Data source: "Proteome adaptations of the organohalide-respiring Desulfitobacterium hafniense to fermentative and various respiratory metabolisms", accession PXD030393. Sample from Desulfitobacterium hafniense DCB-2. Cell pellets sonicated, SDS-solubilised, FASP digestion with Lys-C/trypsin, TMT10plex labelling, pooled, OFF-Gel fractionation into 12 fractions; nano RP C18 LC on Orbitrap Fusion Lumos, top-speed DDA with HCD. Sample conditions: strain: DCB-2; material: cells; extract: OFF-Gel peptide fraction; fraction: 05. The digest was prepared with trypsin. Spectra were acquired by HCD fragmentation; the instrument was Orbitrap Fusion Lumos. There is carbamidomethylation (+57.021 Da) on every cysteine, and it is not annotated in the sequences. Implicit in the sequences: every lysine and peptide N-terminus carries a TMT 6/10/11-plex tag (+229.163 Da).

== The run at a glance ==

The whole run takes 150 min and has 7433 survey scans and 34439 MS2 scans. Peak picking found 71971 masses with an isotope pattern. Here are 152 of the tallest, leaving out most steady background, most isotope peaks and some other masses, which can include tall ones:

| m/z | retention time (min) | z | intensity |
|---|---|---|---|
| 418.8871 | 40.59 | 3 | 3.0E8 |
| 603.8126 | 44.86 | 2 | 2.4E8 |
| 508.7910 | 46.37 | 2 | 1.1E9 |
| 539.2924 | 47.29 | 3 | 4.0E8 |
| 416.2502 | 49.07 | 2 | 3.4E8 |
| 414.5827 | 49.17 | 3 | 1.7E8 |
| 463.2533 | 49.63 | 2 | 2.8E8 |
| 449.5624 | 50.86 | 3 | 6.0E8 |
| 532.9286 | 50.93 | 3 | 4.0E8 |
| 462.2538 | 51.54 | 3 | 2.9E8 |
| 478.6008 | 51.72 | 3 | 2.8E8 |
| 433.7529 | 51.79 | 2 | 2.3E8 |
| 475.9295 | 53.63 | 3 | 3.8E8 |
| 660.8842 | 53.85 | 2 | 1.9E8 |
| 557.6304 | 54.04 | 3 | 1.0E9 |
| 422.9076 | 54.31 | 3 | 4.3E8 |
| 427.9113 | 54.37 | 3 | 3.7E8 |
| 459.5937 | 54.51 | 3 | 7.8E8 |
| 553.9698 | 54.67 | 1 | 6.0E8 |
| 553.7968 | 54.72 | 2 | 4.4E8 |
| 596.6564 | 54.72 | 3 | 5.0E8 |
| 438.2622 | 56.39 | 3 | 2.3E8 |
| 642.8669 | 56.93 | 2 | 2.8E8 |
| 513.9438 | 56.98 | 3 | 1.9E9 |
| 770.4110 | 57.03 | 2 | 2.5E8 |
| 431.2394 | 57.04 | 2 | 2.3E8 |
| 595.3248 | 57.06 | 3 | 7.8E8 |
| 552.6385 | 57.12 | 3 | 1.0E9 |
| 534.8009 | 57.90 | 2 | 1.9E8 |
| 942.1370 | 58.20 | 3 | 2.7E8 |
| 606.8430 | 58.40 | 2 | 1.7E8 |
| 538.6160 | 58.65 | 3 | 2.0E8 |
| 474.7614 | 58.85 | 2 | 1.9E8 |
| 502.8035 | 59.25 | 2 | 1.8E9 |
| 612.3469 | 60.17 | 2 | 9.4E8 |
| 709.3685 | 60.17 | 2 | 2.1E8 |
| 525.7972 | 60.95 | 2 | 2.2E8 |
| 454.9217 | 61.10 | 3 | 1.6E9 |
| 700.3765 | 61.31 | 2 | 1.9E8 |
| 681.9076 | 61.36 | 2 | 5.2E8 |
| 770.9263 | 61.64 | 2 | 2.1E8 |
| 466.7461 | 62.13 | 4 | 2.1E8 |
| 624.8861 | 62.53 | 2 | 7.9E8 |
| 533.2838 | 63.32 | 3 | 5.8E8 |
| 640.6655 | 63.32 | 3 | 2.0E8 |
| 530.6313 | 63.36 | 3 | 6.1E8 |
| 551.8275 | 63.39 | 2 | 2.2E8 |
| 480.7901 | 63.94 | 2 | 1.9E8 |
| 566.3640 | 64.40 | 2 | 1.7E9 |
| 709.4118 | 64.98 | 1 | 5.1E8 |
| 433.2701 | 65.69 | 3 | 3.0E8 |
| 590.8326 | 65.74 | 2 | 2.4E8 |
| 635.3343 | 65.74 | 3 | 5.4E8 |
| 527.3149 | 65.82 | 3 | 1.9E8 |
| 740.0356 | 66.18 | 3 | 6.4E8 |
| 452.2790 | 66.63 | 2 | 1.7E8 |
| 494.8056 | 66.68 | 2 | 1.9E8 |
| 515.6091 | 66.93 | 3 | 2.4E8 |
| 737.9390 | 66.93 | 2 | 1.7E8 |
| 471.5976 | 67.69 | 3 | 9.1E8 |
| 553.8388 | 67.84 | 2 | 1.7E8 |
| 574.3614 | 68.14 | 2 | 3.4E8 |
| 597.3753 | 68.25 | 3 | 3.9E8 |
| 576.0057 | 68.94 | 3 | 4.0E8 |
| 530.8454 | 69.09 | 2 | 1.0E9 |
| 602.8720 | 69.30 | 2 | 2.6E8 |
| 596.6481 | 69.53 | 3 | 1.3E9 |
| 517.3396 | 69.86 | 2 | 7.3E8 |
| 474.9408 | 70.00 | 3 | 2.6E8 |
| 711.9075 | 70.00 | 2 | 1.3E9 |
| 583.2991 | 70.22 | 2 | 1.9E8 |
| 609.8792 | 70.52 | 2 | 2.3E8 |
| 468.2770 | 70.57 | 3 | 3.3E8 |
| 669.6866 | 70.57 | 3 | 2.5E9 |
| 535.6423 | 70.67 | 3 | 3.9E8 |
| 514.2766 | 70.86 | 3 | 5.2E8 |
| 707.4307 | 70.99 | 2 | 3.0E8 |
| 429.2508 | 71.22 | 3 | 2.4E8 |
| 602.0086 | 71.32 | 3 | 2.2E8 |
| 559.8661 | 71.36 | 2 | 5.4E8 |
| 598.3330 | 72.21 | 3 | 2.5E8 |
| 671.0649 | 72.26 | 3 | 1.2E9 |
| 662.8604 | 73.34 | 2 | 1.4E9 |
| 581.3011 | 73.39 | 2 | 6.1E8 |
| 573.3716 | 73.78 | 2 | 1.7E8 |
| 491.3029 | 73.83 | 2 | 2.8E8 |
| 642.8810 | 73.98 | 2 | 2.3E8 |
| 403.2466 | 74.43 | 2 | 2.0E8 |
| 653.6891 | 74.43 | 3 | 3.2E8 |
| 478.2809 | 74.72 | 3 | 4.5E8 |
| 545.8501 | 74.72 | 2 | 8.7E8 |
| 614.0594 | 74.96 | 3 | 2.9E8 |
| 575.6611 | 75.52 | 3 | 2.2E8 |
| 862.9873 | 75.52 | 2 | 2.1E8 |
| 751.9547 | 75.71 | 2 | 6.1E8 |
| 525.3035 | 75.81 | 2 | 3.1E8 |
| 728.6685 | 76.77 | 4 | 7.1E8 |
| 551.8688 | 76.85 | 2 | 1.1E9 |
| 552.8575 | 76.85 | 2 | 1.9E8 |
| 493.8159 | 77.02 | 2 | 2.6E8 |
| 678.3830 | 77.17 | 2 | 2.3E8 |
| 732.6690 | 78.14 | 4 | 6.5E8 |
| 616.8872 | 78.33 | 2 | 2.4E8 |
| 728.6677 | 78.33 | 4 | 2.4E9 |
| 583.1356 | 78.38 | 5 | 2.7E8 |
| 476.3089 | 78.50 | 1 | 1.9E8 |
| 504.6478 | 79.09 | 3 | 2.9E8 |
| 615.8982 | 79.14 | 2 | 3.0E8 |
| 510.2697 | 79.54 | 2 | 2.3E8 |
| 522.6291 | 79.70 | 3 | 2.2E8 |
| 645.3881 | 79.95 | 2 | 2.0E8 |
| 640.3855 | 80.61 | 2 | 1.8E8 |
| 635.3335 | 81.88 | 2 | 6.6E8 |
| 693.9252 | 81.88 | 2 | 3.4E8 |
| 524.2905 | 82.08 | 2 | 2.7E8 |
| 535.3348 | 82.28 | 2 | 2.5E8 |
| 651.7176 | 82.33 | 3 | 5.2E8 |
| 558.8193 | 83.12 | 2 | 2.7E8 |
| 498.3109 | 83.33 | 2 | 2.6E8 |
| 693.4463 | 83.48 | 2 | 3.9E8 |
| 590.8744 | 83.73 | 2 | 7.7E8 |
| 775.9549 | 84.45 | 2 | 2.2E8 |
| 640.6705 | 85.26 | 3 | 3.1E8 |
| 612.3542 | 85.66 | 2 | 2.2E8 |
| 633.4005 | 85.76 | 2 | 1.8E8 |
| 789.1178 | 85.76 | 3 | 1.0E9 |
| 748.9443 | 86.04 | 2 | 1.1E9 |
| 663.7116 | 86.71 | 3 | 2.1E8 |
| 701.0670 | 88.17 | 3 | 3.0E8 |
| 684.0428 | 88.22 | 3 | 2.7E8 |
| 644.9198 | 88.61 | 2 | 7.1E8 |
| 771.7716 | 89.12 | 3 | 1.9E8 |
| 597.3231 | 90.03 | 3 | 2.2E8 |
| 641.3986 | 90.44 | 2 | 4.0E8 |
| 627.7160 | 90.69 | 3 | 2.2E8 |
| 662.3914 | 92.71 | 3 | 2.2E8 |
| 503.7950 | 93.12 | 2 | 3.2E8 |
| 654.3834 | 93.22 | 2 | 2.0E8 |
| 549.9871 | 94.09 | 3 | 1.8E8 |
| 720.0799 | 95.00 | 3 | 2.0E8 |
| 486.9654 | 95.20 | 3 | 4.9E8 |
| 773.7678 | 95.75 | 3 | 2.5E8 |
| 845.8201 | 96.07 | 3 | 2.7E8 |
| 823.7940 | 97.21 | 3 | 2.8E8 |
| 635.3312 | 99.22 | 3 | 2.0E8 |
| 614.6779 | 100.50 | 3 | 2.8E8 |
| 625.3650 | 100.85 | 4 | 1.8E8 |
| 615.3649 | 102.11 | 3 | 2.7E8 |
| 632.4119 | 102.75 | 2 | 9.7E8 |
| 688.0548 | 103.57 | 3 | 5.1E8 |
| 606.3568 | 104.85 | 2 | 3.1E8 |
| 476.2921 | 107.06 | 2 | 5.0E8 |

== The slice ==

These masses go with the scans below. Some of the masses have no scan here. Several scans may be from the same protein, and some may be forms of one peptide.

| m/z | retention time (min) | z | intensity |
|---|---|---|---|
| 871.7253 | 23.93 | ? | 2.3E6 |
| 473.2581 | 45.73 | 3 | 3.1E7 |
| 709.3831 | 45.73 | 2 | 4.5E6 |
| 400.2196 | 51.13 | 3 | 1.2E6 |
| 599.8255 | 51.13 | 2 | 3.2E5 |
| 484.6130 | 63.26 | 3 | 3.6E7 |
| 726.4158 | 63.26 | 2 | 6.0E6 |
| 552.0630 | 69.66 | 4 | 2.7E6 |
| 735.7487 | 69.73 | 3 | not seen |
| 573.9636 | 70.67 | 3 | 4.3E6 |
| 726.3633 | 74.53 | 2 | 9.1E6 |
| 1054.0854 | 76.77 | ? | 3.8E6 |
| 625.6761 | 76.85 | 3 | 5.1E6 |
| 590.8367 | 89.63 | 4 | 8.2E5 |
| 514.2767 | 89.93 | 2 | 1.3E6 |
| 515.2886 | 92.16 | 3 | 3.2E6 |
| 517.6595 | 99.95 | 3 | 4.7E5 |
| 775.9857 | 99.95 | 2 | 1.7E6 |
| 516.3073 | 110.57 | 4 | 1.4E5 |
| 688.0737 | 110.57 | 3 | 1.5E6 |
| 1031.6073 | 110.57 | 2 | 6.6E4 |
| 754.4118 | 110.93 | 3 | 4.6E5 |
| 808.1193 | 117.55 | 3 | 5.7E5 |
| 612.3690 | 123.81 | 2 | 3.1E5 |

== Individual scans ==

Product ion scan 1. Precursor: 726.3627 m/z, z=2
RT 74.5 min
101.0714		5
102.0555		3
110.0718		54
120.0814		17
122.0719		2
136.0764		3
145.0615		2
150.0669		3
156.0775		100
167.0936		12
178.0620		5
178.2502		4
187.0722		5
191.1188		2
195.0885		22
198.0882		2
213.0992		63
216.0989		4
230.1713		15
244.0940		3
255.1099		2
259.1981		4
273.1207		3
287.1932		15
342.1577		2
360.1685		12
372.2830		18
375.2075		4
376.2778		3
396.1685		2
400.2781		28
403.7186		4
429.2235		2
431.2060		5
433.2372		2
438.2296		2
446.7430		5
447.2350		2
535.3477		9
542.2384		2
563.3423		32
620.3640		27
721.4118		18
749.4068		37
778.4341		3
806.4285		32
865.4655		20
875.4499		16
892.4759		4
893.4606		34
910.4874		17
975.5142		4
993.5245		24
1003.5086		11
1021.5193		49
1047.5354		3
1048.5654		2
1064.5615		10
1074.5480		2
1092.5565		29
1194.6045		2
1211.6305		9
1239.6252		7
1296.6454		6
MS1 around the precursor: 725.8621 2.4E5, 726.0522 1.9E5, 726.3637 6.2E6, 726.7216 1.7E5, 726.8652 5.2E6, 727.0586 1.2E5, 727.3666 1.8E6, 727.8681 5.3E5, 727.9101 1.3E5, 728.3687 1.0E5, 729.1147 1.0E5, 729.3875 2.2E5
What each peak is: y1 +H at 156.0775, y2 +G at 213.0992, y3 +F at 360.1685, y4 +A at 431.2060, b1 +G at 287.1932, b2 +L at 400.2781, b3 +Y at 563.3423, b4 +G at 620.3640, b5 +E at 749.4068, b6 +G at 806.4285, b7 +S at 893.4606, b8 +Q at 1021.5193, b9 +A at 1092.5565, b10 +F at 1239.6252, b11 +G at 1296.6454, y2-18 at 195.0885, y3-18 at 342.1577, y5-17 at 542.2384, b7-18 at 875.4499, b8-18 at 1003.5086, b9-18 at 1074.5480, a1 at 259.1981, a2 at 372.2830, a3 at 535.3477, a5 at 721.4118, a6 at 778.4341, a7 at 865.4655, a8 at 993.5245, a9 at 1064.5615, a10 at 1211.6305, internal-GS at 145.0615, internal-GE at 187.0722, internal-SQ-18 at 198.0882, internal-SQ at 216.0989, internal-GEG at 244.0940, internal-GSQ-18 at 255.1099, internal-GSQ at 273.1207, Imm-Q at 101.0714, Imm-E at 102.0555, Imm-H at 110.0718, Imm-F at 120.0814, Imm-Y at 136.0764, cleaved tag at 230.1713
Proposed peptide: GLYGEGSQAFGH (confidence 99%)
From: Protein-arginine kinase (mcsB, B8G1T2)

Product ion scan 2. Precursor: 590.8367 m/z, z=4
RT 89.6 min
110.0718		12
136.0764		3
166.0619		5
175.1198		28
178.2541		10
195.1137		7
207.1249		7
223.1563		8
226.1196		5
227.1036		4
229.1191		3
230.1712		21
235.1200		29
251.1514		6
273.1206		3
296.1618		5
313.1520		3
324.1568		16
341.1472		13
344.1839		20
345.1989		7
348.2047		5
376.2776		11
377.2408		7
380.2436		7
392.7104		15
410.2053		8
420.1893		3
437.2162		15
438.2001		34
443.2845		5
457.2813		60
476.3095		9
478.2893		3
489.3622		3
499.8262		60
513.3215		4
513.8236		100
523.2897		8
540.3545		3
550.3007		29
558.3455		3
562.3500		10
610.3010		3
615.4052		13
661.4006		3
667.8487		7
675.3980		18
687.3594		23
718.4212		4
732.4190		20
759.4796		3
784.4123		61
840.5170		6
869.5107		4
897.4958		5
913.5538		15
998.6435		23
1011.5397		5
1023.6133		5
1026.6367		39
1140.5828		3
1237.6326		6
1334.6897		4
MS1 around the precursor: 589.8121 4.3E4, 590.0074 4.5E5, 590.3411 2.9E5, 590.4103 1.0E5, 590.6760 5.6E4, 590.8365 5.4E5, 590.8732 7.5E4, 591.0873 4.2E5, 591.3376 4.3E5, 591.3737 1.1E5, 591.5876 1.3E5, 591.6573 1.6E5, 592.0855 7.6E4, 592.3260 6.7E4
What each peak is: y1 +R at 175.1198, y3 +FD at 437.2162, y4 +I at 550.3007, y5 +H at 687.3594, y5^2+ at 344.1839, y6 +P at 784.4123, y6^2+ at 392.7104, y7 +L at 897.4958, y8 +N at 1011.5397, y9 +E at 1140.5828, y10 +P at 1237.6326, y11 +P at 1334.6897, y11^2+ at 667.8487, b1 +D at 345.1989, b3 +KG at 759.4796, b3^2+ at 380.2436, b5 +PG at 913.5538, b5^2+ at 457.2813, b6 +I at 1026.6367, b6^2+ at 513.8236, b7^2+ +P at 562.3500, b9^2+ +PE at 675.3980, b10^2+ +N at 732.4190, y2-17 at 273.1206, y3-17 at 420.1893, a6 at 998.6435, internal-PP at 195.1137, internal-PH-28 at 207.1249, internal-HI-28 at 223.1563, internal-PE at 227.1036, internal-PH at 235.1200, internal-HI at 251.1514, internal-PPE at 324.1568, internal-PEN at 341.1472, internal-LPH at 348.2047, internal-PPEN at 438.2001, internal-PHIFD at 610.3010, Imm-H at 110.0718, cleaved tag at 230.1712
Proposed peptide: DKGPGIPPENLPHIFDR (confidence 99%)
From: histidine kinase (Dhaf_2285, B8FSV5)

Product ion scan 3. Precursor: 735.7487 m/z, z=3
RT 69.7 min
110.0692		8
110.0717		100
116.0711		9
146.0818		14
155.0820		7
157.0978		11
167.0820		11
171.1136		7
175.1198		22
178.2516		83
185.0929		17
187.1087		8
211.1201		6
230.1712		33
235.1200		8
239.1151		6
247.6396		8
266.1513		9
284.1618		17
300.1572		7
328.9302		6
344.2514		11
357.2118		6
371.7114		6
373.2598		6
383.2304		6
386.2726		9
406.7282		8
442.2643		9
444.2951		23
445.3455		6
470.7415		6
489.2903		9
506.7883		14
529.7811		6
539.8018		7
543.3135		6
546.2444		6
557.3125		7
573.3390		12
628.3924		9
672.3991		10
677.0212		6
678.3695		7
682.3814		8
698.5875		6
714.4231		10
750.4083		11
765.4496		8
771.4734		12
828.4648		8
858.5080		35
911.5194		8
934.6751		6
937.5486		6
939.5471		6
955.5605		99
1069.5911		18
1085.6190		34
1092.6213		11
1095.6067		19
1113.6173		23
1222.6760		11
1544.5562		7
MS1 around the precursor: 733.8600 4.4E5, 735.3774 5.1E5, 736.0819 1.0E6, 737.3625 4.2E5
What each peak is: y1 +R at 175.1198, y3 +VV at 373.2598, y4 +A at 444.2951, y5 +E at 573.3390, y7 +VV at 771.4734, y8 +S at 858.5080, y9 +P at 955.5605, y10 +H at 1092.6213, b1 +R at 386.2726, b5^2+ at 406.7282, b6 +V at 911.5194, b7^2+ +T at 506.7883, b8 +T at 1113.6173, b8^2+ at 557.3125, y9-18 at 937.5486, b8-18 at 1095.6067, a8 at 1085.6190, internal-PS-28 at 157.0978, internal-PS-18 at 167.0820, internal-AV at 171.1136, internal-PS at 185.0929, internal-SV at 187.1087, internal-TH-28 at 211.1201, internal-HP at 235.1200, internal-TH at 239.1151, internal-PSV-18 at 266.1513, internal-PSV at 284.1618, internal-EAV at 300.1572, internal-PSVV at 383.2304, Imm-H at 110.0717, cleaved tag at 230.1712
Proposed peptide: RPEEAVTTHPSVVEAVVR (confidence 99%)
From: 4Fe-4S ferredoxin-type domain-containing protein (Dhaf_0829, B8FX06)

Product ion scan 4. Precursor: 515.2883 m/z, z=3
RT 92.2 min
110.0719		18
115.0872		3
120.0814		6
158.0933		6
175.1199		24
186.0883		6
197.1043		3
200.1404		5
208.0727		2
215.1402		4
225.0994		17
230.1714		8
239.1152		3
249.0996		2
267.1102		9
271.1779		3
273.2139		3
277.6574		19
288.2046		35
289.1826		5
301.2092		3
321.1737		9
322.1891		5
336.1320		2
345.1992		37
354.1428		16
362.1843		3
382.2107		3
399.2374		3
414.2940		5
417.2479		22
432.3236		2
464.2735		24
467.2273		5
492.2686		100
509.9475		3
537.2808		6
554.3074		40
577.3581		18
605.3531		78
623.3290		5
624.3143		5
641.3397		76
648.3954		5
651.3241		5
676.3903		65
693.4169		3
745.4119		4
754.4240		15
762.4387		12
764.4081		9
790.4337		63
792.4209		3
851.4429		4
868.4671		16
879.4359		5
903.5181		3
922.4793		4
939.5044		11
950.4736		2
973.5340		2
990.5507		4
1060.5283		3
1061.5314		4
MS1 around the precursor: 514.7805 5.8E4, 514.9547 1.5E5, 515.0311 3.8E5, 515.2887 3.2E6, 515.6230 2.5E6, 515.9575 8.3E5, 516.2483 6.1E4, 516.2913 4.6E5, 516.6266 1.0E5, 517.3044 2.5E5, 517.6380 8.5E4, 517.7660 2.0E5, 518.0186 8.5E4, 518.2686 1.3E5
What each peak is: y1 +R at 175.1199, y2 +L at 288.2046, y3 +E at 417.2479, y4 +H at 554.3074, y4^2+ at 277.6574, y5 +S at 641.3397, y5^2+ at 321.1737, y6 +I at 754.4240, y7 +N at 868.4671, y8 +A at 939.5044, b1 +D at 345.1992, b2 +F at 492.2686, b3 +I at 605.3531, b4 +A at 676.3903, b5 +N at 790.4337, b6 +I at 903.5181, b7 +S at 990.5507, y1-17 at 158.0933, y2-17 at 271.1779, y3-18 at 399.2374, y4-17 at 537.2808, y5-18 at 623.3290, y5-17 at 624.3143, y7-17 at 851.4429, y8-17 at 922.4793, a2 at 464.2735, a3 at 577.3581, a4 at 648.3954, a5 at 762.4387, internal-AN at 186.0883, internal-SH-28 at 197.1043, internal-SH at 225.0994, internal-HE-28 at 239.1152, internal-HE-18 at 249.0996, internal-HE at 267.1102, internal-SHE-18 at 336.1320, internal-SHE at 354.1428, internal-ISHE at 467.2273, Imm-H at 110.0719, Imm-F at 120.0814, cleaved tag at 230.1714
Proposed peptide: DFIANISHELR (confidence 99%)
From: histidine kinase (Dhaf_2285, B8FSV5)

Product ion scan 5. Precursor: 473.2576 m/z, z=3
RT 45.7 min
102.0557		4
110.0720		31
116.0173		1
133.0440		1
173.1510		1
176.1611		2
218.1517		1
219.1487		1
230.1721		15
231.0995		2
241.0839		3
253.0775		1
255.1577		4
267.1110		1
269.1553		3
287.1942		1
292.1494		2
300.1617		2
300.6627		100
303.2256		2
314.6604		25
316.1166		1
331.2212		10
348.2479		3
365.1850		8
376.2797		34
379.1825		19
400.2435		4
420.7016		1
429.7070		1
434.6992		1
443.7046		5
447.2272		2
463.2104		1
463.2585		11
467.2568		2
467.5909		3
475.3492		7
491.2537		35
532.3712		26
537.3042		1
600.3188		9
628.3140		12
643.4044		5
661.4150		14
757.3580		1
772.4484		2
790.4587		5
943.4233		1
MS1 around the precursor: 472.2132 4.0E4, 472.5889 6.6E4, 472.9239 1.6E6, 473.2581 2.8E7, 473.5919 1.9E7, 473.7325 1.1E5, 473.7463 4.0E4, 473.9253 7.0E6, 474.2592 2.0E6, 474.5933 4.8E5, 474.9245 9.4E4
What each peak is: y1 +K at 376.2797, y2 +V at 475.3492, y3 +G at 532.3712, y4 +E at 661.4150, y5 +E at 790.4587, b1 +T at 331.2212, b2 +C at 491.2537, b3 +H at 628.3140, b3^2+ at 314.6604, b4 +E at 757.3580, b4^2+ at 379.1825, b5^2+ +E at 443.7046, b6 +G at 943.4233, y4-18 at 643.4044, y5-18 at 772.4484, b5-18^2+ at 434.6992, b6-18^2+ at 463.2104, a1 at 303.2256, a2 at 463.2585, a3 at 600.3188, parent-18^3+ at 467.2568, internal-HE at 267.1110, internal-EEG at 316.1166, Imm-E at 102.0557, Imm-H at 110.0720, Imm-C(cam) at 133.0440, cleaved tag at 230.1721, parent-18^3+ M+1 at 467.5909
Proposed peptide: TCHEEGVK (confidence 99%)
From: Oxidoreductase domain protein (Dhaf_4503, B8FWK6)

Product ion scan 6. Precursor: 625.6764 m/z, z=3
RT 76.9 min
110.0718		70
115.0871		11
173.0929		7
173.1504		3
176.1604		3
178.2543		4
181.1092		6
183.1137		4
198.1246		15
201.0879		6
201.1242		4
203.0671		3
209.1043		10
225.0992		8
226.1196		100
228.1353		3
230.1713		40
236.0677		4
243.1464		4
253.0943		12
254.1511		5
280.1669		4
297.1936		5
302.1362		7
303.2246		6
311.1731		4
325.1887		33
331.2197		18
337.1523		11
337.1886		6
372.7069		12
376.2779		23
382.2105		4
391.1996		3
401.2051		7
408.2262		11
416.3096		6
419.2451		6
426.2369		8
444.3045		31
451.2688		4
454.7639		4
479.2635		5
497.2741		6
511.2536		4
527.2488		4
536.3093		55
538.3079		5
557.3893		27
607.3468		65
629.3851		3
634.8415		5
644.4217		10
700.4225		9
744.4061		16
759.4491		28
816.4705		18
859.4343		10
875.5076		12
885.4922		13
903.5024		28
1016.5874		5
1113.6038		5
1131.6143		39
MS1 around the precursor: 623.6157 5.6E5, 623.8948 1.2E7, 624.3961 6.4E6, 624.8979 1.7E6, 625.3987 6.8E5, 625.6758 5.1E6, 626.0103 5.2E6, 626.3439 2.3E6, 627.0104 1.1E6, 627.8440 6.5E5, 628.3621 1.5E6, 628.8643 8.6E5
What each peak is: y1 +K at 376.2779, y2 +C at 536.3093, y3 +A at 607.3468, y4 +H at 744.4061, y4^2+ at 372.7069, y5 +D at 859.4343, b1 +T at 331.2197, b2 +L at 444.3045, b3 +L at 557.3893, b4 +S at 644.4217, b5 +D at 759.4491, b6 +G at 816.4705, b7 +S at 903.5024, b8 +L at 1016.5874, b9 +D at 1131.6143, b10^2+ +H at 634.8415, b7-18 at 885.4922, b9-18 at 1113.6038, a1 at 303.2246, a2 at 416.3096, a7 at 875.5076, internal-HA-28 at 181.1092, internal-LS-18 at 183.1137, internal-LS at 201.1242, internal-SD at 203.0671, internal-HA at 209.1043, internal-DH-28 at 225.0992, internal-DH at 253.0943, Imm-H at 110.0718, cleaved tag at 230.1713
Proposed peptide: TLLSDGSLDHACK (confidence 99%)
From: Glycosyl transferase family 2 (Dhaf_4474, B8FWH8)

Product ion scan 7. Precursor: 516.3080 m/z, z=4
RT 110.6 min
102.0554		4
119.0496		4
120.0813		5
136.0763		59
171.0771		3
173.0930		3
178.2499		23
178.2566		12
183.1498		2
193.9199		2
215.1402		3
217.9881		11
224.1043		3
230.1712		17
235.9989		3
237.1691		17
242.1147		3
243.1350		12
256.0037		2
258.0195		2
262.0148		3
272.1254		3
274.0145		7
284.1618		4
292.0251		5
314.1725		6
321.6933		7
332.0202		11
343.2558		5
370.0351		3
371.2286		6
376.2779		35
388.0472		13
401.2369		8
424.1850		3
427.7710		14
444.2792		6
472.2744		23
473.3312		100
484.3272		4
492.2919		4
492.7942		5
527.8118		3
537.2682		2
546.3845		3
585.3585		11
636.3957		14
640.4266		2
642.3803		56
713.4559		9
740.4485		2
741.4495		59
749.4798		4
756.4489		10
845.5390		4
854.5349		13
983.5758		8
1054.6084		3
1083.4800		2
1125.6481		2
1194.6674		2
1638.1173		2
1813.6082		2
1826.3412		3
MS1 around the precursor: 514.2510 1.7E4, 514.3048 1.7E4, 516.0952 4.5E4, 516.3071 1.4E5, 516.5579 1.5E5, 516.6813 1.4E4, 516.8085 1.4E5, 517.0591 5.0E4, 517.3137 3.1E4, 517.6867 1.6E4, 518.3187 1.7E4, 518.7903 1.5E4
What each peak is: y1 +K at 376.2779, y2 +P at 473.3312, y2^2+ at 237.1691, y3 +Y at 636.3957, y4 +I at 749.4798, b2 +NG at 401.2369, b3 +A at 472.2744, b4 +L at 585.3585, b5 +G at 642.3803, b6 +V at 741.4495, b7 +I at 854.5349, b8 +E at 983.5758, b9 +A at 1054.6084, b10 +A at 1125.6481, b11-18 at 1194.6674, a3 at 444.2792, a6 at 713.4559, internal-TI at 215.1402, internal-IE at 243.1350, internal-EAA at 272.1254, internal-IEA at 314.1725, Imm-E at 102.0554, Imm-Y at 136.0763, cleaved tag at 230.1712
Proposed peptide: NGALGVIEAASTIYPK (confidence 99%)
From: Oxidoreductase domain protein (Dhaf_4503, B8FWK6)

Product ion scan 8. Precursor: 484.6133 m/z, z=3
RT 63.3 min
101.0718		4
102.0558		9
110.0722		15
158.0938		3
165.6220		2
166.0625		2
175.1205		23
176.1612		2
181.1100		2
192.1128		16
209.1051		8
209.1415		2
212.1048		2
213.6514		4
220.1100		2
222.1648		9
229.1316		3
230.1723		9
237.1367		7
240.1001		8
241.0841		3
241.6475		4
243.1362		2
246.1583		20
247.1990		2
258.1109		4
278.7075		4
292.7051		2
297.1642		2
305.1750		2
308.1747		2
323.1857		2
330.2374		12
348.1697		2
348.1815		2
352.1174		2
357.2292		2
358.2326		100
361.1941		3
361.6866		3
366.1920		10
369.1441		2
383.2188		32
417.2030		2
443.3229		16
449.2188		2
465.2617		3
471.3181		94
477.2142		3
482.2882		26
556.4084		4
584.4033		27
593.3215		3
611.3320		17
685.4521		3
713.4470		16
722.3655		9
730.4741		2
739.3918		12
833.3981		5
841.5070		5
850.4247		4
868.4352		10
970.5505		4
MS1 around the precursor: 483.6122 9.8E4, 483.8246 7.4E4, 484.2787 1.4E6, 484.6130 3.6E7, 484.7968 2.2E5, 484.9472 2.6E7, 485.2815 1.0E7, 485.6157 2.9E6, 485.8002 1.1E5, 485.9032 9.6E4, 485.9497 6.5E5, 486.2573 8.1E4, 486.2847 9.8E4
What each peak is: y1 +R at 175.1205, y2 +A at 246.1583, y3 +H at 383.2188, y3^2+ at 192.1128, y4 +V at 482.2882, y4^2+ at 241.6475, y5 +E at 611.3320, y6 +Q at 739.3918, y7 +E at 868.4352, b1 +Q at 358.2326, b2 +I at 471.3181, b3 +I at 584.4033, b4 +E at 713.4470, b5 +Q at 841.5070, b6 +E at 970.5505, y1-17 at 158.0938, y2-17 at 229.1316, y3-17 at 366.1920, y4-17 at 465.2617, y5-18 at 593.3215, y5-18^2+ at 297.1642, y6-17 at 722.3655, y6-18^2+ at 361.1941, y6-17^2+ at 361.6866, y7-18 at 850.4247, a1 at 330.2374, a2 at 443.3229, a3 at 556.4084, a4 at 685.4521, internal-HA-28 at 181.1100, internal-HA at 209.1051, internal-VH-28 at 209.1415, internal-VH at 237.1367, internal-EQ-18 at 240.1001, internal-IE at 243.1362, internal-EQ at 258.1109, internal-VHA at 308.1747, Imm-Q at 101.0718, Imm-E at 102.0558, Imm-H at 110.0722, cleaved tag at 230.1723
Proposed peptide: QIIEQEVHAR (confidence 99%)
From: Protein-arginine kinase (mcsB, B8G1T2)

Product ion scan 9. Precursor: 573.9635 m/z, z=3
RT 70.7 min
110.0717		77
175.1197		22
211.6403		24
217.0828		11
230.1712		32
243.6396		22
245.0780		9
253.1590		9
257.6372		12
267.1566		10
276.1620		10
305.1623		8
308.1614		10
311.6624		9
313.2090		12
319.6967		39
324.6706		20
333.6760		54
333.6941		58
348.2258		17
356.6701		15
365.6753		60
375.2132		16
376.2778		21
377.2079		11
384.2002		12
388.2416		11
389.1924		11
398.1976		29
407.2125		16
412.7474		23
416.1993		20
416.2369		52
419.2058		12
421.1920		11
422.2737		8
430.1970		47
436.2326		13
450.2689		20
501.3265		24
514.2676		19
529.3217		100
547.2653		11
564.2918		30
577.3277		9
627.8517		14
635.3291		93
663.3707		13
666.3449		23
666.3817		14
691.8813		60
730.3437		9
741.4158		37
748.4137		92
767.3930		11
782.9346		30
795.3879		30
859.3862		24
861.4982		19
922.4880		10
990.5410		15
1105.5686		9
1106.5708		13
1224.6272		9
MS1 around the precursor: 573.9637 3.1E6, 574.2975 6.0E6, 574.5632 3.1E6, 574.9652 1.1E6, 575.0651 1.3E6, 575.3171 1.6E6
What each peak is: y1 +R at 175.1197, y3 +NF at 436.2326, y4 +Q at 564.2918, y5 +A at 635.3291, y6 +L at 748.4137, y7 +I at 861.4982, y8 +E at 990.5410, y9 +D at 1105.5686, b1 +M[+15.9949] at 377.2079, b2 +H at 514.2676, b2^2+ at 257.6372, b3^2+ +T at 308.1614, b4 +D at 730.3437, b4^2+ at 365.6753, b5 +E at 859.3862, b5^2+ at 430.1970, y2-17 at 305.1623, y3-17 at 419.2058, y4-17 at 547.2653, b2-64 at 450.2689, b4-64 at 666.3449, b4-18^2+ at 356.6701, b5-64 at 795.3879, b5-18^2+ at 421.1920, Imm-H at 110.0717, cleaved tag at 230.1712
Proposed peptide: M[+15.9949]HTDEILAQNFR (confidence 99%)
From: Uncharacterized protein (Dhaf_0865, B8FX42)

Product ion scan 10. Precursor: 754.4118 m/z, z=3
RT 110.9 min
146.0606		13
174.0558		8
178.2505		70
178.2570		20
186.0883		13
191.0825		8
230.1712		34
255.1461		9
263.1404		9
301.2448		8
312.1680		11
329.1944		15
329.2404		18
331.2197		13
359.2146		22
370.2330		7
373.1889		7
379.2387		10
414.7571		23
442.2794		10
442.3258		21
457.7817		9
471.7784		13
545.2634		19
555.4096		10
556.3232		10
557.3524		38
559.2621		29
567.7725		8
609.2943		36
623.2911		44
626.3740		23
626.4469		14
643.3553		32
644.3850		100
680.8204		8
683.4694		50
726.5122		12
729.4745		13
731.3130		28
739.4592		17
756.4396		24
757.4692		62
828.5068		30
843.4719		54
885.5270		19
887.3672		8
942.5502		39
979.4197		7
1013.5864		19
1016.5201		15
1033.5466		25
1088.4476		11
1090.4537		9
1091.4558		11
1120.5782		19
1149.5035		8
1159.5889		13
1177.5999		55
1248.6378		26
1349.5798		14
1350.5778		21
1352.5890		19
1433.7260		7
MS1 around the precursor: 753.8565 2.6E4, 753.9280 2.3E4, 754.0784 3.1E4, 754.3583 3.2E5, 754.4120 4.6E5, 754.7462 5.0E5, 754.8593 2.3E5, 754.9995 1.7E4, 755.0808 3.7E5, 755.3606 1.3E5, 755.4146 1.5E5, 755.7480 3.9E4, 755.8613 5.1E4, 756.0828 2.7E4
What each peak is: y3 +GPR at 329.1944, y4 +L at 442.2794, y5 +N at 556.3232, y6 +S at 643.3553, y7 +L at 756.4396, y8 +S at 843.4719, y9 +W[+3.9949] at 1033.5466, y10 +S at 1120.5782, y11 +G at 1177.5999, y12 +A at 1248.6378, y15 +GGA at 1433.7260, b1 +V at 329.2404, b2 +L at 442.3258, b3 +D at 557.3524, b4 +S at 644.3850, b5 +I at 757.4692, b6 +A at 828.5068, b7 +G at 885.5270, b8 +G at 942.5502, b9 +A at 1013.5864, y2-17 at 255.1461, y3-17 at 312.1680, y9-17 at 1016.5201, y11-18 at 1159.5889, b4-18 at 626.3740, b5-18 at 739.4592, a1 at 301.2448, a5 at 729.4745, internal-AGG at 186.0883, cleaved tag at 230.1712
Proposed peptide: VLDSIAGGAAGSW[+3.9949]SLSNLGPR (confidence 90%)
From: 6-phosphogluconate dehydrogenase NAD-binding (Dhaf_1318, B8G256)

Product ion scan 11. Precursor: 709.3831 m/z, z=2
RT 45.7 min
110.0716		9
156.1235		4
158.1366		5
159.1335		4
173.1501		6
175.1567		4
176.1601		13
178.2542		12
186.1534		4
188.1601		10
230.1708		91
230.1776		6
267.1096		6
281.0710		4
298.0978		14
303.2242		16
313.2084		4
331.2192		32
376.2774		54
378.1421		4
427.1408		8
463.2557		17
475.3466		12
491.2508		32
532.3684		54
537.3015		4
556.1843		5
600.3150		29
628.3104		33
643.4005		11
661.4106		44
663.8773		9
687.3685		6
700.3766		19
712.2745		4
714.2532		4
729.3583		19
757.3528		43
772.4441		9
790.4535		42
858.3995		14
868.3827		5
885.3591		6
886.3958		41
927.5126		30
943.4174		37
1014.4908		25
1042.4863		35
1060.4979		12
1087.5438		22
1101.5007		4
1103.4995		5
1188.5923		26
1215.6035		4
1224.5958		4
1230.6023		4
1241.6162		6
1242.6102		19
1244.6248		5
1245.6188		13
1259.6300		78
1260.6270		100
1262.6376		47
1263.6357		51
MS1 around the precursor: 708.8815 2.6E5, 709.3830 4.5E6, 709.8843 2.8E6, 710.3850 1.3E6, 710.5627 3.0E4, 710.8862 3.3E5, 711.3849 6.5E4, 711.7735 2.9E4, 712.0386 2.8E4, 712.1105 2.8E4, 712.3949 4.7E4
Same neutral mass as scan 5, in a different charge state and at about the same time. Shared peaks include scan 5's b3, b4, b6, y1, y2, y3, y4 and y5.
What each peak is: y1 +K at 376.2774, y2 +V at 475.3466, y3 +G at 532.3684, y4 +E at 661.4106, y5 +E at 790.4535, y6 +H at 927.5126, y7 +C at 1087.5438, b1 +T at 331.2192, b2 +C at 491.2508, b3 +H at 628.3104, b4 +E at 757.3528, b5 +E at 886.3958, b6 +G at 943.4174, b7 +V at 1042.4863, y4-18 at 643.4005, y5-18 at 772.4441, b5-18 at 868.3827, a1 at 303.2242, a2 at 463.2557, a3 at 600.3150, a4 at 729.3583, a5 at 858.3995, a7 at 1014.4908, parent-18^2+ at 700.3766, internal-HE at 267.1096, internal-CH at 298.0978, internal-CHE at 427.1408, internal-CHEE at 556.1843, Imm-H at 110.0716, cleaved tag at 230.1708
Proposed peptide: TCHEEGVK (confidence 99%)
From: Oxidoreductase domain protein (Dhaf_4503, B8FWK6)

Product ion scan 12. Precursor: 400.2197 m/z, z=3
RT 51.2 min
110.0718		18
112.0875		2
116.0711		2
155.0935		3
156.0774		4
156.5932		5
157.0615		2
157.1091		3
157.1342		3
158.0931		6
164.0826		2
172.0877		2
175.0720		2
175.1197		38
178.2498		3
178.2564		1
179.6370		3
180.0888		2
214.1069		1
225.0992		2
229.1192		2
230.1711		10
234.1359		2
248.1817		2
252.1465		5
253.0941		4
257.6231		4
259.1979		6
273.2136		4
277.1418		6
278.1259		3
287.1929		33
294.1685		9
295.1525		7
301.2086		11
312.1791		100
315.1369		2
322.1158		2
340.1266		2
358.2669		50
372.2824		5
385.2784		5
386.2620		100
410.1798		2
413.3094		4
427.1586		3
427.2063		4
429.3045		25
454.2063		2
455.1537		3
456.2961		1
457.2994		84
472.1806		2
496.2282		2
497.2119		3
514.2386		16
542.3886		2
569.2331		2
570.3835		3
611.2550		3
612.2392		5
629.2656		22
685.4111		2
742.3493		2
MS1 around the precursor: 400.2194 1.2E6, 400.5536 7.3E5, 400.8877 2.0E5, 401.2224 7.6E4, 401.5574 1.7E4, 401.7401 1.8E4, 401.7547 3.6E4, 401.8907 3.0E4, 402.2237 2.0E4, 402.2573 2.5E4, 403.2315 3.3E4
What each peak is: y1 +R at 175.1197, y2 +H at 312.1791, y2^2+ at 156.5932, y3 +D at 427.2063, y3^2+ at 214.1069, y4 +S at 514.2386, y4^2+ at 257.6231, y5 +N[+0.9840] at 629.2656, y5^2+ at 315.1369, y6 +I at 742.3493, b1 +G at 287.1929, b2 +V at 386.2620, b3 +A at 457.2994, b4 +I at 570.3835, b5 +N[+0.9840] at 685.4111, y1-18 at 157.1091, y1-17 at 158.0931, y2-18 at 294.1685, y2-17 at 295.1525, y3-17 at 410.1798, y4-18 at 496.2282, y4-17 at 497.2119, y5-18 at 611.2550, y5-17 at 612.2392, a1 at 259.1979, a2 at 358.2669, a3 at 429.3045, a4 at 542.3886, internal-DH-28 at 225.0992, internal-IN[+0.9840] at 229.1192, internal-DH at 253.0941, internal-SDH-18 at 322.1158, internal-SDH at 340.1266, internal-N[+0.9840]SDH at 455.1537, Imm-H at 110.0718, Imm-R-17 at 112.0875, cleaved tag at 230.1711
Proposed peptide: GVAIN[+0.9840]SDHR (confidence 99%)
From: Protein-arginine kinase (mcsB, B8G1T2)

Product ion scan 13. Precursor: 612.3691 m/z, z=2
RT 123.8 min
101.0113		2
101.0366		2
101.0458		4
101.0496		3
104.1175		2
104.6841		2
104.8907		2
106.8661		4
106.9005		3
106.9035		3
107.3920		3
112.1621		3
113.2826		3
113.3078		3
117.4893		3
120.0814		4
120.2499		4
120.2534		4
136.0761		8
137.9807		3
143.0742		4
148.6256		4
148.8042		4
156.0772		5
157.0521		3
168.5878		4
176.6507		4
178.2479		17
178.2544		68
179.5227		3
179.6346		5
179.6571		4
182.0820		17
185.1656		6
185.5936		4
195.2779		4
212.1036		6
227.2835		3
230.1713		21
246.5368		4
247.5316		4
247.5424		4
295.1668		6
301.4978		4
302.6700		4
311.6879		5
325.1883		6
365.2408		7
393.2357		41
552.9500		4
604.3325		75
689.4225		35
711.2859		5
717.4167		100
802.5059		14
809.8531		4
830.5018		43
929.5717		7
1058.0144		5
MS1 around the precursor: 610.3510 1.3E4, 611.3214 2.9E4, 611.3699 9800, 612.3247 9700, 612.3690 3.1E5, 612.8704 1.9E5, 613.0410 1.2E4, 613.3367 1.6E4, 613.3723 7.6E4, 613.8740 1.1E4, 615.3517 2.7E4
What each peak is: y1 +Y at 182.0820, y2 +L at 295.1668, b1 +Y at 393.2357, b3 +PN at 604.3325, b4 +L at 717.4167, b5 +L at 830.5018, b6 +V at 929.5717, a1 at 365.2408, a4 at 689.4225, a5 at 802.5059, internal-PN at 212.1036, internal-PNL at 325.1883, Imm-Y at 136.0761, cleaved tag at 230.1713
Proposed peptide: YPNLLVLY (confidence 98%)
From: Aminotransferase (Dhaf_1309, B8G247)

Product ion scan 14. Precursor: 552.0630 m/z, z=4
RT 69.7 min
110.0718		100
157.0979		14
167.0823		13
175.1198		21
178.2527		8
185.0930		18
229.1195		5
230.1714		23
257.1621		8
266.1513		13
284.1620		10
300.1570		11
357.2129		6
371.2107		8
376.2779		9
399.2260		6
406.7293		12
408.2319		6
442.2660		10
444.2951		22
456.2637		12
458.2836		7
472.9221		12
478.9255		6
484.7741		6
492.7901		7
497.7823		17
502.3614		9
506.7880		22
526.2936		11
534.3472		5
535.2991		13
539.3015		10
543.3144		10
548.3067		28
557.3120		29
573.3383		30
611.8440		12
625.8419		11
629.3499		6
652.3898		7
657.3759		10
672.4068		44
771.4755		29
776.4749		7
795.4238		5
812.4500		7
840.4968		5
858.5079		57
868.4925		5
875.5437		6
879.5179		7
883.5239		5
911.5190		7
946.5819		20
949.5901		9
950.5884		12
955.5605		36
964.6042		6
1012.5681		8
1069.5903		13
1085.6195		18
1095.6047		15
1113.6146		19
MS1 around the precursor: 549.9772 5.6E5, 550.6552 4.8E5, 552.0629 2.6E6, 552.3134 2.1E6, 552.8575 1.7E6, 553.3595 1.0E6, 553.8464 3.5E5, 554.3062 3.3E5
Same neutral mass as scan 3, in a different charge state and at about the same time. Recurring here: that scan's b8, b8^2+, y1, y4, y5, y7, y8 and y9.
What each peak is: y1 +R at 175.1198, y4 +AVV at 444.2951, y5 +E at 573.3383, y6 +V at 672.4068, y7 +V at 771.4755, y8 +S at 858.5079, y9 +P at 955.5605, b4^2+ at 371.2107, b5 +A at 812.4500, b5^2+ at 406.7293, b6 +V at 911.5190, b6^2+ at 456.2637, b7 +T at 1012.5681, b7^2+ at 506.7880, b8 +T at 1113.6146, b8^2+ at 557.3120, b9^2+ +H at 625.8419, b11^3+ +PS at 478.9255, y2-17 at 257.1621, y8-18 at 840.4968, b5-17 at 795.4238, b7-18^2+ at 497.7823, b8-18 at 1095.6047, b8-18^2+ at 548.3067, a6 at 883.5239, a8 at 1085.6195, internal-PS-28 at 157.0979, internal-PS-18 at 167.0823, internal-PS at 185.0930, internal-VE at 229.1195, internal-PSV-18 at 266.1513, internal-PSV at 284.1620, internal-EAV at 300.1570, internal-VVEA at 399.2260, Imm-H at 110.0718, cleaved tag at 230.1714
Proposed peptide: RPEEAVTTHPSVVEAVVR (confidence 99%)
From: 4Fe-4S ferredoxin-type domain-containing protein (Dhaf_0829, B8FX06)

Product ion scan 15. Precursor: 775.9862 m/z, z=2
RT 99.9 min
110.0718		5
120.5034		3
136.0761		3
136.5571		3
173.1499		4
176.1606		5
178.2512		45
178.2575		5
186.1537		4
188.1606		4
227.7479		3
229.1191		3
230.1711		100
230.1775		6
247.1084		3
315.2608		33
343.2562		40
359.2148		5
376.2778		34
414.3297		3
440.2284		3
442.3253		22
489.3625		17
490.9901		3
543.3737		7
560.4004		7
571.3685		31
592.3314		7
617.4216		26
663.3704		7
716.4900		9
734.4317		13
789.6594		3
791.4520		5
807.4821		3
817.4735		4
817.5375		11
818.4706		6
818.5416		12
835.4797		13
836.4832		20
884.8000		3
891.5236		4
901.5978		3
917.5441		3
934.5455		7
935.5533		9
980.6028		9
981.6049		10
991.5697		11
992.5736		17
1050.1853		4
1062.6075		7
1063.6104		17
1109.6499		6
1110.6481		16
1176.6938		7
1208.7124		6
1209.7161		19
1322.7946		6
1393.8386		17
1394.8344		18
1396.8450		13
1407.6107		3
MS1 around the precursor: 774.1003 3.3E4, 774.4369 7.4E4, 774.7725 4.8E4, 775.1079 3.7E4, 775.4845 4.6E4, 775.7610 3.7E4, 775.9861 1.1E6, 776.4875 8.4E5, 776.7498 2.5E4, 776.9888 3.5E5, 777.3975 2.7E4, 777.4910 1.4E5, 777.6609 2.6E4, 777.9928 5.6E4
What each peak is: y1 +K at 376.2778, y2 +L at 489.3625, y3 +A at 560.4004, y4 +G at 617.4216, y5 +V at 716.4900, y6 +T at 817.5375, y7 +Y at 980.6028, y8 +E at 1109.6499, y9 +V at 1208.7124, b1 +I at 343.2562, b2 +V at 442.3253, b3 +E at 571.3685, b4 +Y at 734.4317, b5 +T at 835.4797, b6 +V at 934.5455, b7 +G at 991.5697, b8 +A at 1062.6075, b5-18 at 817.4735, a1 at 315.2608, a2 at 414.3297, a3 at 543.3737, a5 at 807.4821, internal-VE at 229.1191, Imm-Y at 136.0761, cleaved tag at 230.1711, y7 M+1 at 981.6049
Proposed peptide: IVEYTVGALK (confidence 99%)
From: 4Fe-4S ferredoxin iron-sulfur binding domain protein (Dhaf_4103, B8FTM0)

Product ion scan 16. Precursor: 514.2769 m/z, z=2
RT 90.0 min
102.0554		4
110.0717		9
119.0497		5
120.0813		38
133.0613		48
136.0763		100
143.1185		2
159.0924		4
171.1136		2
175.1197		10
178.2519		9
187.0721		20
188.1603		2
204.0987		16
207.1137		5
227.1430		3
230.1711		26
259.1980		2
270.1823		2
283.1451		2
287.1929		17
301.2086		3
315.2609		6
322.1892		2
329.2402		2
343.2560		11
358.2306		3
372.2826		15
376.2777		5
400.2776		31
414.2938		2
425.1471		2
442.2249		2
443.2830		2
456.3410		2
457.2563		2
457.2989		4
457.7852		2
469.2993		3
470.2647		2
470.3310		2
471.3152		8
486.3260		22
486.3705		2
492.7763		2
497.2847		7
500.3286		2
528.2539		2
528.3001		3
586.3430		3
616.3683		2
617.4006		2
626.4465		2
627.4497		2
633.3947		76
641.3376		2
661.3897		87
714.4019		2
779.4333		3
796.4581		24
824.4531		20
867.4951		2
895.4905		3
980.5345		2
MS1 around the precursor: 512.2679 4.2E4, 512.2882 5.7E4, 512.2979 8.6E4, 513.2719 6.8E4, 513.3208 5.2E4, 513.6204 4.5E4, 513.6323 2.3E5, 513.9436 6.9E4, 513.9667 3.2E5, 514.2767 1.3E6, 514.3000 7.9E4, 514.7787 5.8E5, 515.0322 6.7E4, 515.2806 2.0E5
What each peak is: y1 +N at 133.0613, y2 +A at 204.0987, b1 +G at 287.1929, b2 +L at 400.2776, b4 +NF at 661.3897, b5 +Y at 824.4531, b6 +A at 895.4905, y2-17 at 187.0721, a1 at 259.1980, a2 at 372.2826, a3 at 486.3260, a4 at 633.3947, a5 at 796.4581, a6 at 867.4951, Imm-F at 120.0813, Imm-Y at 136.0763, cleaved tag at 230.1711
Proposed peptide: GLNFYAN (confidence 85%)
From: 3-isopropylmalate dehydrogenase (leuB, Q24XT2)

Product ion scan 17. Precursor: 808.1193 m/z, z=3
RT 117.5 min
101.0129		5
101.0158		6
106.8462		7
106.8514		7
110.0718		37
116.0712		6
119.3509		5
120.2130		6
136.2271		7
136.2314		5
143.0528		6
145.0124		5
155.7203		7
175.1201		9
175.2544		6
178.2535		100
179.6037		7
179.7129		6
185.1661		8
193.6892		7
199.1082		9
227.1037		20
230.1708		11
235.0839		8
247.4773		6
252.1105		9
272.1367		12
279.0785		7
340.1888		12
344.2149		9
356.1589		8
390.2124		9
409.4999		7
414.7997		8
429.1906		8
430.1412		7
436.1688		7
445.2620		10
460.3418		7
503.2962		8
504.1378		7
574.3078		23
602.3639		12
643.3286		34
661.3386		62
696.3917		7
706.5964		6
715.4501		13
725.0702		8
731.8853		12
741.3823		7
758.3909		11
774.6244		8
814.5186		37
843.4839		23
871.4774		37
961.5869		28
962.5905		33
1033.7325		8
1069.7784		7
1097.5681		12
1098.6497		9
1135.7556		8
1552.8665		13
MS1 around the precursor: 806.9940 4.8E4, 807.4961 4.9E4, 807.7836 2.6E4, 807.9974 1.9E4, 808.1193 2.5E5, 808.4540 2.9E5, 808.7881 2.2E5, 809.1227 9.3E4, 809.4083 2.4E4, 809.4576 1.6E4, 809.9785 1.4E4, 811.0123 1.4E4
What each peak is: y1 +R at 175.1201, y3 +TN at 390.2124, y4 +L at 503.2962, y5 +V at 602.3639, y6 +L at 715.4501, y7 +V at 814.5186, y8 +F at 961.5869, y9 +H at 1098.6497, b1 +N at 344.2149, b2 +T at 445.2620, b3 +E at 574.3078, b4 +S at 661.3386, b5 +P at 758.3909, b6 +I at 871.4774, b8 +PE at 1097.5681, y2-17 at 272.1367, b4-18 at 643.3286, a6 at 843.4839, internal-PE-28 at 199.1082, internal-PE at 227.1037, internal-NH at 252.1105, internal-IPE at 340.1888, Imm-H at 110.0718, cleaved tag at 230.1708, y8 M+1 at 962.5905
Proposed peptide: NTESPIPELNHFVLVLTNR (confidence 99%)
From: Uncharacterized protein (Dhaf_3033, B8FZZ5)

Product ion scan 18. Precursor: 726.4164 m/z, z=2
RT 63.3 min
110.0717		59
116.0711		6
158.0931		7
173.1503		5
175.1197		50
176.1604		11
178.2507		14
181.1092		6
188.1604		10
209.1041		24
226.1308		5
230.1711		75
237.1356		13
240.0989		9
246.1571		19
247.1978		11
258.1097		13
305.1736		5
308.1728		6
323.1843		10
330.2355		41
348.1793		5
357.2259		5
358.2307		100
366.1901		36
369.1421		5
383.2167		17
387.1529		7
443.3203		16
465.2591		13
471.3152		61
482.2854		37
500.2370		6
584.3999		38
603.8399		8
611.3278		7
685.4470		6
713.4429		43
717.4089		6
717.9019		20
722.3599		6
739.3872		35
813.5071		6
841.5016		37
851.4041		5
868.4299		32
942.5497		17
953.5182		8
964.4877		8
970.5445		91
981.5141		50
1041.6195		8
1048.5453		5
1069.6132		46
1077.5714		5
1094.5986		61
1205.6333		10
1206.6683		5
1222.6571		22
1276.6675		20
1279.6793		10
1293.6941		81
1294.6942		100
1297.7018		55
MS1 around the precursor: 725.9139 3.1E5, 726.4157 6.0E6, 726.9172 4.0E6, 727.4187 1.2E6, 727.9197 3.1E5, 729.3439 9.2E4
Same neutral mass as scan 8, at another charge and at about the same time. The peaks in common include that scan's b6, y1, y2, y3, y4, y5, y6 and y7.
What each peak is: y1 +R at 175.1197, y2 +A at 246.1571, y3 +H at 383.2167, y4 +V at 482.2854, y5 +E at 611.3278, y6 +Q at 739.3872, y7 +E at 868.4299, y8 +I at 981.5141, y9 +I at 1094.5986, b1 +Q at 358.2307, b2 +I at 471.3152, b3 +I at 584.3999, b4 +E at 713.4429, b5 +Q at 841.5016, b6 +E at 970.5445, b7 +V at 1069.6132, b8 +H at 1206.6683, b8^2+ at 603.8399, y1-17 at 158.0931, y3-17 at 366.1901, y4-17 at 465.2591, y6-17 at 722.3599, y7-17 at 851.4041, y8-17 at 964.4877, y9-17 at 1077.5714, b6-17 at 953.5182, a1 at 330.2355, a2 at 443.3203, a4 at 685.4470, a5 at 813.5071, a6 at 942.5497, a7 at 1041.6195, parent-18^2+ at 717.4089, parent-17^2+ at 717.9019, internal-HA-28 at 181.1092, internal-HA at 209.1041, internal-VH at 237.1356, internal-EQ-18 at 240.0989, internal-EQ at 258.1097, internal-VHA at 308.1728, internal-EQE-18 at 369.1421, internal-EQE at 387.1529, internal-IEQE at 500.2370, Imm-H at 110.0717, cleaved tag at 230.1711
Proposed peptide: QIIEQEVHAR (confidence 99%)
From: Protein-arginine kinase (mcsB, B8G1T2)

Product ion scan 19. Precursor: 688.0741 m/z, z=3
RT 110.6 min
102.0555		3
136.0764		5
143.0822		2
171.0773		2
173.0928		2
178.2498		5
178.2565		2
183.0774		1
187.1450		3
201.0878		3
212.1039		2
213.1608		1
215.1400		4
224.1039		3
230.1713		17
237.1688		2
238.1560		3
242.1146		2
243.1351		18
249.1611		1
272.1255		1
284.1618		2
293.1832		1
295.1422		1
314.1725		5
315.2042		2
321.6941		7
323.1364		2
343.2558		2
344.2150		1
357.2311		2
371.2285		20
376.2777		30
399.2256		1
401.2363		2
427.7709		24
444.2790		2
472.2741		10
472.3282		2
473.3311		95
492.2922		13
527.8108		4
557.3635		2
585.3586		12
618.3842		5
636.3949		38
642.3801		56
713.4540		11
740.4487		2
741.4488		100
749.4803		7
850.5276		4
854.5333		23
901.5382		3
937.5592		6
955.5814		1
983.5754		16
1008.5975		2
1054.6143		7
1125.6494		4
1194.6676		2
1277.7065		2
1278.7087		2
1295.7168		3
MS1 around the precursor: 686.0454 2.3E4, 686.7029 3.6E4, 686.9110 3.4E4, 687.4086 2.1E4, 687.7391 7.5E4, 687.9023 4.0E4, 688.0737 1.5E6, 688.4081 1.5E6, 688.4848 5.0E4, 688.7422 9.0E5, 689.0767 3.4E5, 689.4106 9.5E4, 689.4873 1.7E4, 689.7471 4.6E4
Same neutral mass as scan 7, at another charge and at about the same time. The peaks in common include that scan's b8, b9, b10, y1, y2, y2^2+, y3 and y4.
What each peak is: y1 +K at 376.2777, y2 +P at 473.3311, y2^2+ at 237.1688, y3 +Y at 636.3949, y4 +I at 749.4803, y5 +T at 850.5276, y6 +S at 937.5592, y7 +A at 1008.5975, b1 +N at 344.2150, b2 +G at 401.2363, b3 +A at 472.2741, b4 +L at 585.3586, b5 +G at 642.3801, b6 +V at 741.4488, b7 +I at 854.5333, b8 +E at 983.5754, b9 +A at 1054.6143, b10 +A at 1125.6494, y3-18 at 618.3842, b11-18 at 1194.6676, b12-18 at 1295.7168, a3 at 444.2790, a4 at 557.3635, a6 at 713.4540, a8 at 955.5814, internal-AA at 143.0822, internal-EA-28 at 173.0928, internal-EA-18 at 183.0774, internal-TI-28 at 187.1450, internal-EA at 201.0878, internal-VI at 213.1608, internal-TI at 215.1400, internal-IE at 243.1351, internal-EAA at 272.1255, internal-IEA at 314.1725, internal-GVIE at 399.2256, Imm-E at 102.0555, Imm-Y at 136.0764, cleaved tag at 230.1713
Proposed peptide: NGALGVIEAASTIYPK (confidence 99%)
From: Oxidoreductase domain protein (Dhaf_4503, B8FWK6)

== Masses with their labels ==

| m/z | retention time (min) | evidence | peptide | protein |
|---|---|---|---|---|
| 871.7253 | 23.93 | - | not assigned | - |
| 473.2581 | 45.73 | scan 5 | TCHEEGVK | Oxidoreductase domain protein (B8FWK6) |
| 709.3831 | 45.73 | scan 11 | TCHEEGVK | Oxidoreductase domain protein (B8FWK6) |
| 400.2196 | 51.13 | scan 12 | GVAIN[+0.9840]SDHR | mcsB |
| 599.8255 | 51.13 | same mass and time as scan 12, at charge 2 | GVAIN[+0.9840]SDHR | mcsB |
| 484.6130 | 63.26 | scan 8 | QIIEQEVHAR | mcsB |
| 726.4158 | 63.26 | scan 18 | QIIEQEVHAR | mcsB |
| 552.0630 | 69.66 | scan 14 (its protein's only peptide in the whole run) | RPEEAVTTHPSVVEAVVR | 4Fe-4S ferredoxin-type domain-containing protein (B8FX06) (rests on one peptide) |
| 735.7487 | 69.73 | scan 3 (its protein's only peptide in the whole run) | RPEEAVTTHPSVVEAVVR | 4Fe-4S ferredoxin-type domain-containing protein (B8FX06) (rests on one peptide) |
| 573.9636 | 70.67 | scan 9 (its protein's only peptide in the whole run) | M[+15.9949]HTDEILAQNFR | Uncharacterized protein (B8FX42) (rests on one peptide) |
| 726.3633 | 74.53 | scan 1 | GLYGEGSQAFGH | mcsB |
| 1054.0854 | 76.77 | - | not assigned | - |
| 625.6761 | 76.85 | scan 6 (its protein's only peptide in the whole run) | TLLSDGSLDHACK | Glycosyl transferase family 2 (B8FWH8) (rests on one peptide) |
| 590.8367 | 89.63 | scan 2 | DKGPGIPPENLPHIFDR | histidine kinase (B8FSV5) |
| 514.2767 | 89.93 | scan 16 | GLNFYAN | leuB |
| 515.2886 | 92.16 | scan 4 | DFIANISHELR | histidine kinase (B8FSV5) |
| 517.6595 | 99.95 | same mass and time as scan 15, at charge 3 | IVEYTVGALK | 4Fe-4S ferredoxin iron-sulfur binding domain protein (B8FTM0) |
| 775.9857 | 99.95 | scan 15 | IVEYTVGALK | 4Fe-4S ferredoxin iron-sulfur binding domain protein (B8FTM0) |
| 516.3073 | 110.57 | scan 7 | NGALGVIEAASTIYPK | Oxidoreductase domain protein (B8FWK6) |
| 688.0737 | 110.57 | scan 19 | NGALGVIEAASTIYPK | Oxidoreductase domain protein (B8FWK6) |
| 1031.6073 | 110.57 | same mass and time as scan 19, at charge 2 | NGALGVIEAASTIYPK | Oxidoreductase domain protein (B8FWK6) |
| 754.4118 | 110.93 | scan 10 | VLDSIAGGAAGSW[+3.9949]SLSNLGPR | 6-phosphogluconate dehydrogenase NAD-binding (B8G256) |
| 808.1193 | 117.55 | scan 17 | NTESPIPELNHFVLVLTNR | Uncharacterized protein (B8FZZ5) |
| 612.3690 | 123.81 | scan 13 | YPNLLVLY | Aminotransferase (B8G247) |

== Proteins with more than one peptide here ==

- Scans 1, 8, 12 and 18: 3 peptides of Protein-arginine kinase (mcsB, B8G1T2). These scans cover residues 103-111, 206-217 and 244-253 of its 350 residues.
- Scans 2 and 4: 2 peptides of histidine kinase (Dhaf_2285, B8FSV5). These scans cover residues 296-306 and 447-463 of its 510 residues.
- Scans 5, 7, 11 and 19: 2 peptides of Oxidoreductase domain protein (Dhaf_4503, B8FWK6). These scans cover residues 111-118 and 224-239 of its 345 residues.